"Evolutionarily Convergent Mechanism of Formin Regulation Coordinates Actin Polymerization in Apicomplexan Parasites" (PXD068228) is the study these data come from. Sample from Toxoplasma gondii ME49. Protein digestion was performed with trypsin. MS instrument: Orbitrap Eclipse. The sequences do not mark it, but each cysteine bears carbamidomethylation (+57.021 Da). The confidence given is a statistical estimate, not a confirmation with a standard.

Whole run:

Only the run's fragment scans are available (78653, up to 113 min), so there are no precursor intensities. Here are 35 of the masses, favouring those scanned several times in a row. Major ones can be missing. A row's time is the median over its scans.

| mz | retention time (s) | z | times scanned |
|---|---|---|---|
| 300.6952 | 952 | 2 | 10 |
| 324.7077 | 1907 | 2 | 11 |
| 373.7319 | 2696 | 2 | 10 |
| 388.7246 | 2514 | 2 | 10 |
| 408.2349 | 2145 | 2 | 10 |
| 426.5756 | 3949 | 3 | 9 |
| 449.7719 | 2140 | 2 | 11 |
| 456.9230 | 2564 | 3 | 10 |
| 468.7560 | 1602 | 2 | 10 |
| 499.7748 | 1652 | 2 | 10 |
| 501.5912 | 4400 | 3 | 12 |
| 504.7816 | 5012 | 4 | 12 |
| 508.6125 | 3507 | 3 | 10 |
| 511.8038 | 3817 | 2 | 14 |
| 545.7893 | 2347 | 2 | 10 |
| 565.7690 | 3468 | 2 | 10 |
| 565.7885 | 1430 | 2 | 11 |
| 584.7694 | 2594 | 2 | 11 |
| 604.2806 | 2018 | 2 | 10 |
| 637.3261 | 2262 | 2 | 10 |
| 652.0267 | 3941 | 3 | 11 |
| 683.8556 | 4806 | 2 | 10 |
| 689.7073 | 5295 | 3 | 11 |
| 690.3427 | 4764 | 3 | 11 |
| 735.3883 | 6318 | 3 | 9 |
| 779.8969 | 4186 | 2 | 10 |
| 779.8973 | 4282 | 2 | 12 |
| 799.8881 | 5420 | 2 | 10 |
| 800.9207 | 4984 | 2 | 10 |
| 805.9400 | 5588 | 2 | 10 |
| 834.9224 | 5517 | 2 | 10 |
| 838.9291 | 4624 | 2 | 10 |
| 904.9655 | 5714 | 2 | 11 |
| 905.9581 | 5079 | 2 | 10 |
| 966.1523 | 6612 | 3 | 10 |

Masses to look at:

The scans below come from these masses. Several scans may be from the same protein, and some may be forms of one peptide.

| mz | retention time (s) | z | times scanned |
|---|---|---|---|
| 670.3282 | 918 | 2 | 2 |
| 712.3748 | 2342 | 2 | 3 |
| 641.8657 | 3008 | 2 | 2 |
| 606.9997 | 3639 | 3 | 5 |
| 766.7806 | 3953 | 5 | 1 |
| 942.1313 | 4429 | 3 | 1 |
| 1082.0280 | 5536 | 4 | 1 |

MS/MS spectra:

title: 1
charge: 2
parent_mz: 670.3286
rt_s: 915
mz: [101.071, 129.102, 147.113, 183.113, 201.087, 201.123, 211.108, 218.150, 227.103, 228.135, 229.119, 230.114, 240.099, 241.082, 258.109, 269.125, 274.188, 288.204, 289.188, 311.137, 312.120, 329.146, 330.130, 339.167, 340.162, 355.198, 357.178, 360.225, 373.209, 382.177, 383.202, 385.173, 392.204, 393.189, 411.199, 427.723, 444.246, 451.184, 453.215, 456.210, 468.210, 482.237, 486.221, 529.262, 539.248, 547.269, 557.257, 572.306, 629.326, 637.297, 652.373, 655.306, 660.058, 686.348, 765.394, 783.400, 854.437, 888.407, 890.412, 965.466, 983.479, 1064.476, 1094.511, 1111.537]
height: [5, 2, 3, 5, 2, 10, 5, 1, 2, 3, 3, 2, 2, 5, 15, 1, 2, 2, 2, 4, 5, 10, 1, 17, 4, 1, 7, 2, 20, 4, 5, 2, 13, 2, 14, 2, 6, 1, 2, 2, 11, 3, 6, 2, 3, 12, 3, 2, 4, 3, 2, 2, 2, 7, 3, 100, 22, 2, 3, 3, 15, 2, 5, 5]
Candidate peptides:
- EVQEAPGGGAAPEK (0.99)
From: WD domain, G-beta repeat-containing protein (TGRH88_076490, A0A7J6K469)
Assigned peaks: 147.113 (y1), 373.209 (y3), 444.246 (y4), 572.306 (y6), 629.326 (y7), 686.348 (y8), 783.400 (y9), 392.204 (y9++), 854.437 (y10), 427.723 (y10++), 983.479 (y11), 1111.537 (y12), 229.119 (b2), 357.178 (b3), 486.221 (b4), 557.257 (b5), 129.102 (y1-H2O), 355.198 (y3-H2O), 765.394 (y9-H2O), 383.202 (y9-H2O++), 965.466 (y11-H2O), 1094.511 (y12-NH3), 547.269 (y12-H2O++), 211.108 (b2-H2O), 339.167 (b3-H2O), 468.210 (b4-H2O), 539.248 (b5-H2O), 201.123 (a2), 529.262 (a5), 201.087 (internal EA), 227.103 (internal PE), 228.135 (internal VQ), 230.114 (internal QE-CO), 240.099 (internal QE-H2O), 258.109 (internal QE), 269.125 (internal PGGG), 311.137 (internal QEA-H2O), 329.146 (internal QEA), 340.162 (internal PGGGA), 411.199 (internal PGGGAA), 101.071 (imm. Q)

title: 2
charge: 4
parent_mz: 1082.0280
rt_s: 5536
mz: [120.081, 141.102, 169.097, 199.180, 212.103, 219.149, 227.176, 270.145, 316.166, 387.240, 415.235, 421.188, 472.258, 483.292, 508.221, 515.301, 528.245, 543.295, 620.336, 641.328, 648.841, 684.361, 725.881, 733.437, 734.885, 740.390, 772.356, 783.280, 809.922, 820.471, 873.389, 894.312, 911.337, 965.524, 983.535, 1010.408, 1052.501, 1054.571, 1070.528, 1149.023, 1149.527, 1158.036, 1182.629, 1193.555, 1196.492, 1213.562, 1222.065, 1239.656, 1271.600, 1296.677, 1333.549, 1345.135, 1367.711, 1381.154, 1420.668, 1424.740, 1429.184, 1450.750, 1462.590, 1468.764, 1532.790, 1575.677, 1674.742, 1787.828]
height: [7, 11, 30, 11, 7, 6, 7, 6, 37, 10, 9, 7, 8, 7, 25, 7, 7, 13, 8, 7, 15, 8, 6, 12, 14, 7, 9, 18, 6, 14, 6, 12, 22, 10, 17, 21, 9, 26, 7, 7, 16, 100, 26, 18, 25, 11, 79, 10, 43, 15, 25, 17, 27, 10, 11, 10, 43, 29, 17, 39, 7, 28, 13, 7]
Candidate peptides:
- LLQQIHSYAQGGATPAFVGAPNSTQLVLEHWVQCDSCNK (0.99)
From: WD domain, G-beta repeat-containing protein (TGRH88_076490, A0A7J6K469)
Assigned peaks: 421.188 (y3), 508.221 (y4), 783.280 (y6), 911.337 (y7), 1010.408 (y8), 1196.492 (y9), 1333.549 (y10), 1462.590 (y11), 1575.677 (y12), 1674.742 (y13), 1787.828 (y14), 1158.036 (y19++), 772.356 (y19+++), 1193.555 (y20++), 1222.065 (y21++), 1271.600 (y22++), 1345.135 (y23++), 1429.184 (y25++), 227.176 (b2), 483.292 (b4), 733.437 (b6), 820.471 (b7), 983.535 (b8), 1054.571 (b9), 1182.629 (b10), 1239.656 (b11), 620.336 (b11++), 1296.677 (b12), 648.841 (b12++), 1367.711 (b13), 684.361 (b13++), 1468.764 (b14), 734.885 (b14++), 894.312 (y7-NH3), 1149.023 (y19-H2O++), 1149.527 (y19-NH3++), 1213.562 (y21-NH3++), 1420.668 (y25-NH3++), 965.524 (b8-H2O), 1450.750 (b14-H2O), 725.881 (b14-H2O++), 809.922 (b16-H2O++), 199.180 (a2), 141.102 (internal PA-CO), 169.097 (internal PA), 212.103 (internal PN), 270.145 (internal ATP), 316.166 (internal PAF), 415.235 (internal PAFV), 472.258 (internal PAFVG), 528.245 (internal PNSTQ), 543.295 (internal PAFVGA), 641.328 (internal PNSTQL), 120.081 (imm. F)

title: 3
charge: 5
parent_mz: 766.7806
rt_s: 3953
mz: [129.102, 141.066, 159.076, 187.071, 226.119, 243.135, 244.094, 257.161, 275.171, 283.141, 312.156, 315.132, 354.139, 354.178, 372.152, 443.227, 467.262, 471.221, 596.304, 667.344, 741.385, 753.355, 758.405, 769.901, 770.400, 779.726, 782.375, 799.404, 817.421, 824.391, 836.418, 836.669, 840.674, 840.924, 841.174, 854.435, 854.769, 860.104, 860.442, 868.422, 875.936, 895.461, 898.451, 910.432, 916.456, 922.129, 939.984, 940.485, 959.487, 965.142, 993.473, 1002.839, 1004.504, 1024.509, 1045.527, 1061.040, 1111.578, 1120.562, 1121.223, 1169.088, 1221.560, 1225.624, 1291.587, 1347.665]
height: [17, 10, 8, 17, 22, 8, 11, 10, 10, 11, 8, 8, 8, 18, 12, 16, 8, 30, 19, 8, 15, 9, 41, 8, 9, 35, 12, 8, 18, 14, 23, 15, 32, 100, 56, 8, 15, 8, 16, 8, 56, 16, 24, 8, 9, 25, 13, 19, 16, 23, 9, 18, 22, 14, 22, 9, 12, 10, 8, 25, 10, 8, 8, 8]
Candidate peptides:
- ADAGGVPQGALEADQLDTLEKPDAVSEKEHPASVEGAK (0.99)
From: WD domain, G-beta repeat-containing protein (TGRH88_076490, A0A7J6K469)
Assigned peaks: 275.171 (y3), 758.405 (y8), 895.461 (y9), 1024.509 (y10), 769.901 (y15++), 875.936 (y17++), 939.984 (y18++), 1004.504 (y19++), 1061.040 (y20++), 1111.578 (y21++), 741.385 (y21+++), 1169.088 (y22++), 779.726 (y22+++), 1225.624 (y23++), 817.421 (y23+++), 860.104 (y24+++), 898.451 (y25+++), 922.129 (y26+++), 965.142 (y27+++), 1002.839 (y28+++), 1045.527 (y30+++), 1120.562 (y32+++), 187.071 (b2), 315.132 (b4), 372.152 (b5), 471.221 (b6), 753.355 (b9), 824.391 (b10), 129.102 (y1-H2O), 257.161 (y3-H2O), 354.139 (b5-H2O), 159.076 (a2), 443.227 (a6), 226.119 (internal PQ), 243.135 (internal LE), 244.094 (internal DQ), 283.141 (internal PQG), 354.178 (internal PQGA), 467.262 (internal PQGAL), 596.304 (internal PQGALE), 770.400 (y15++ iso1), 860.442 (y24+++ iso1), 940.485 (y18++ iso1)

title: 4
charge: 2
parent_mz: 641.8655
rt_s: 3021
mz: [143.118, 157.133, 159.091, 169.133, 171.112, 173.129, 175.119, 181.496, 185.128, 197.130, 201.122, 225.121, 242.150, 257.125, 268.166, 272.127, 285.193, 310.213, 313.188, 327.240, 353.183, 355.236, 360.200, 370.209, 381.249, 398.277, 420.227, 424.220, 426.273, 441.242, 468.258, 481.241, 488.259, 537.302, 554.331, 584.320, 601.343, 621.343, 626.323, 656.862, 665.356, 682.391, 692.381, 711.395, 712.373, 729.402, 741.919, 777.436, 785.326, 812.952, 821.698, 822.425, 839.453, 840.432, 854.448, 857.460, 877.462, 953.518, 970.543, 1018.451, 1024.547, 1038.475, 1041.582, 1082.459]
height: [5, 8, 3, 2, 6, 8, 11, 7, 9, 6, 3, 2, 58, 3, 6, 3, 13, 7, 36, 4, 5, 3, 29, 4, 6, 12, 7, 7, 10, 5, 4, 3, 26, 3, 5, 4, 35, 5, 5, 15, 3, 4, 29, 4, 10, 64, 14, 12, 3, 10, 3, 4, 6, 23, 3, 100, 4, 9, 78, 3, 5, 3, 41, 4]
Candidate peptides:
- AGLALQQLQGQR (0.99)
From: WD domain, G-beta repeat-containing protein (TGRH88_076490, A0A7J6K469)
Assigned peaks: 175.119 (y1), 360.200 (y3), 488.259 (y4), 601.343 (y5), 729.402 (y6), 857.460 (y7), 970.543 (y8), 1041.582 (y9), 242.150 (b3), 313.188 (b4), 426.273 (b5), 554.331 (b6), 682.391 (b7), 584.320 (y5-NH3), 712.373 (y6-NH3), 840.432 (y7-NH3), 953.518 (y8-NH3), 1024.547 (y9-NH3), 537.302 (b6-NH3), 665.356 (b7-NH3), 285.193 (a4), 398.277 (a5), 143.118 (internal GL-CO), 157.133 (internal LA-CO), 171.112 (internal GL), 185.128 (internal LA), 257.125 (internal QQ), 355.236 (internal GLAL), 370.209 (internal LQQ)

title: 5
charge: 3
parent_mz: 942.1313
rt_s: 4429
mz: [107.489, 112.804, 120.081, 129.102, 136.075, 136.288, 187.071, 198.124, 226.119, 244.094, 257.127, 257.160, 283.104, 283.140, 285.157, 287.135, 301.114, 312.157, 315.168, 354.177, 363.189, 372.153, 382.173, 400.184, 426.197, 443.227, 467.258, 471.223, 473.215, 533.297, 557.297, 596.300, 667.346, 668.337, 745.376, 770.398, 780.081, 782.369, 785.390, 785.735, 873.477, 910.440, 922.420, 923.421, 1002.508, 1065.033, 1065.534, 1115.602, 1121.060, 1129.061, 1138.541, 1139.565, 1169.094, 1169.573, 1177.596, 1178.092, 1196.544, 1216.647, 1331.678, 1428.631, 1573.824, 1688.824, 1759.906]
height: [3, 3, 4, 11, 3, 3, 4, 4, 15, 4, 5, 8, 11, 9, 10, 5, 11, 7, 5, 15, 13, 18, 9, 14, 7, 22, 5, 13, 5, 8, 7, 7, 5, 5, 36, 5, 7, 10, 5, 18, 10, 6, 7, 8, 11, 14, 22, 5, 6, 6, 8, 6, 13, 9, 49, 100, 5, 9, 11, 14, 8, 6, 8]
Relative to scan 3, the neutral mass is about 1005.49 Da lighter. Recurring here: scan 3's b2, b5 and b6.
Candidate peptides:
- ADAGGVPQGALEADQLDTLEKPDAVSEK (0.90)
From: WD domain, G-beta repeat-containing protein (TGRH88_076490, A0A7J6K469)
Assigned peaks: 363.189 (y3), 533.297 (y5), 745.376 (y7), 873.477 (y8), 1002.508 (y9), 1115.602 (y10), 1216.647 (y11), 1331.678 (y12), 1065.033 (y20++), 1129.061 (y21++), 1177.596 (y22++), 187.071 (b2), 372.153 (b5), 471.223 (b6), 129.102 (y1-H2O), 1169.094 (y22-NH3++), 443.227 (a6), 244.094 (internal DAG), 257.127 (internal QGA), 283.140 (internal PQG), 285.157 (internal AGGV), 301.114 (internal DAGG), 354.177 (internal PQGA), 1065.534 (y20++ iso1), 1178.092 (y22++ iso1)

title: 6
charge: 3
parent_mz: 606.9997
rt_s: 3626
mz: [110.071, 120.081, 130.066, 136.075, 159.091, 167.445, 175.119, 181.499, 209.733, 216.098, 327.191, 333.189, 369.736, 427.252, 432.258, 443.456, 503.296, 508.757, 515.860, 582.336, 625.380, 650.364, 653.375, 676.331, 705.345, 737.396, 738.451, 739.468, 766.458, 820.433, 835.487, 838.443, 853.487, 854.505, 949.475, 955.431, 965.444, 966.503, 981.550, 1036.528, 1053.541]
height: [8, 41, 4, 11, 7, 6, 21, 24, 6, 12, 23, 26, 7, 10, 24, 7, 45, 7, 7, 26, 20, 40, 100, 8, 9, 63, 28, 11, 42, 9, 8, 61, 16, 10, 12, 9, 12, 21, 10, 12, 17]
Candidate peptides:
- SRLPGAALSQTSFAVASR (0.99)
From: WD domain, G-beta repeat-containing protein (TGRH88_076490, A0A7J6K469)
Assigned peaks: 175.119 (y1), 333.189 (y3), 432.258 (y4), 503.296 (y5), 650.364 (y6), 737.396 (y7), 838.443 (y8), 966.503 (y9), 1053.541 (y10), 582.336 (b6), 653.375 (b7), 327.191 (b7++), 766.458 (b8), 853.487 (b9), 427.252 (b9++), 981.550 (b10), 820.433 (y8-H2O), 949.475 (y9-NH3), 835.487 (b9-H2O), 625.380 (a7), 216.098 (internal SQ), 120.081 (imm. F)

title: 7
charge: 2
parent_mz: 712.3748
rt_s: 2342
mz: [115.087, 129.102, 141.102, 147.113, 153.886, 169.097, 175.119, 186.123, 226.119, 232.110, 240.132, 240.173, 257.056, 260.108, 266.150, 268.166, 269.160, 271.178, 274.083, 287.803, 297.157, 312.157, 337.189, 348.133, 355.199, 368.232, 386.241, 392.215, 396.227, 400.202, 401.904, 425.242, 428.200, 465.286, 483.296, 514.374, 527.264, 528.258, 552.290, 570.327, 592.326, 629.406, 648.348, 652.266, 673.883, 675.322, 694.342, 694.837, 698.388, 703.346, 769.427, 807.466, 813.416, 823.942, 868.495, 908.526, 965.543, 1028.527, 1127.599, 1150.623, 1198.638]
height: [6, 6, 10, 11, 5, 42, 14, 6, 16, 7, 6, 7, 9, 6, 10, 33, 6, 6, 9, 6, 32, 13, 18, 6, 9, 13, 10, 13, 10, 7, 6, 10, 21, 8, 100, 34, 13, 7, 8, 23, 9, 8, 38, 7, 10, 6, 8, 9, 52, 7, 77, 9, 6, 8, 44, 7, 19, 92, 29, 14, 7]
Candidate peptides:
- GAPAVCVAGASPPAAK (0.99)
From: WD domain, G-beta repeat-containing protein (TGRH88_076490, A0A7J6K469)
Assigned peaks: 147.113 (y1), 386.241 (y4), 483.296 (y5), 570.327 (y6), 698.388 (y8), 769.427 (y9), 868.495 (y10), 1028.527 (y11), 1127.599 (y12), 1198.638 (y13), 648.348 (y14++), 226.119 (b3), 297.157 (b4), 396.227 (b5), 129.102 (y1-H2O), 271.178 (y3-H2O), 368.232 (y4-H2O), 269.160 (a4), 141.102 (internal AP-CO), 169.097 (internal AP), 260.108 (internal VC), 266.150 (internal PPA), 268.166 (internal PAV), 337.189 (internal PPAA), 428.200 (internal PAVC), 527.264 (internal PAVCV)

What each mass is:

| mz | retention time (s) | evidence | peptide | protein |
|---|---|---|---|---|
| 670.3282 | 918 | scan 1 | EVQEAPGGGAAPEK | WD domain, G-beta repeat-containing protein (A0A7J6K469) |
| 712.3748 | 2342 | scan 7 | GAPAVCVAGASPPAAK | WD domain, G-beta repeat-containing protein (A0A7J6K469) |
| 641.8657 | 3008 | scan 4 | AGLALQQLQGQR | WD domain, G-beta repeat-containing protein (A0A7J6K469) |
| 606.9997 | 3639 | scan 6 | SRLPGAALSQTSFAVASR | WD domain, G-beta repeat-containing protein (A0A7J6K469) |
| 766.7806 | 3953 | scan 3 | ADAGGVPQGALEADQLDTLEKPDAVSEKEHPASVEGAK | WD domain, G-beta repeat-containing protein (A0A7J6K469) |
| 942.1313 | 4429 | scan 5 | ADAGGVPQGALEADQLDTLEKPDAVSEK | WD domain, G-beta repeat-containing protein (A0A7J6K469) |
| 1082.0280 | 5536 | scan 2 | LLQQIHSYAQGGATPAFVGAPNSTQLVLEHWVQCDSCNK | WD domain, G-beta repeat-containing protein (A0A7J6K469) |

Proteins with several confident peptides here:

- Scans 1, 2, 3, 4, 5, 6 and 7: 7 peptides of WD domain, G-beta repeat-containing protein (TGRH88_076490, A0A7J6K469). These scans cover residues 1430-1443, 1553-1568, 1650-1700 and 1797-1852 of its 2467 residues.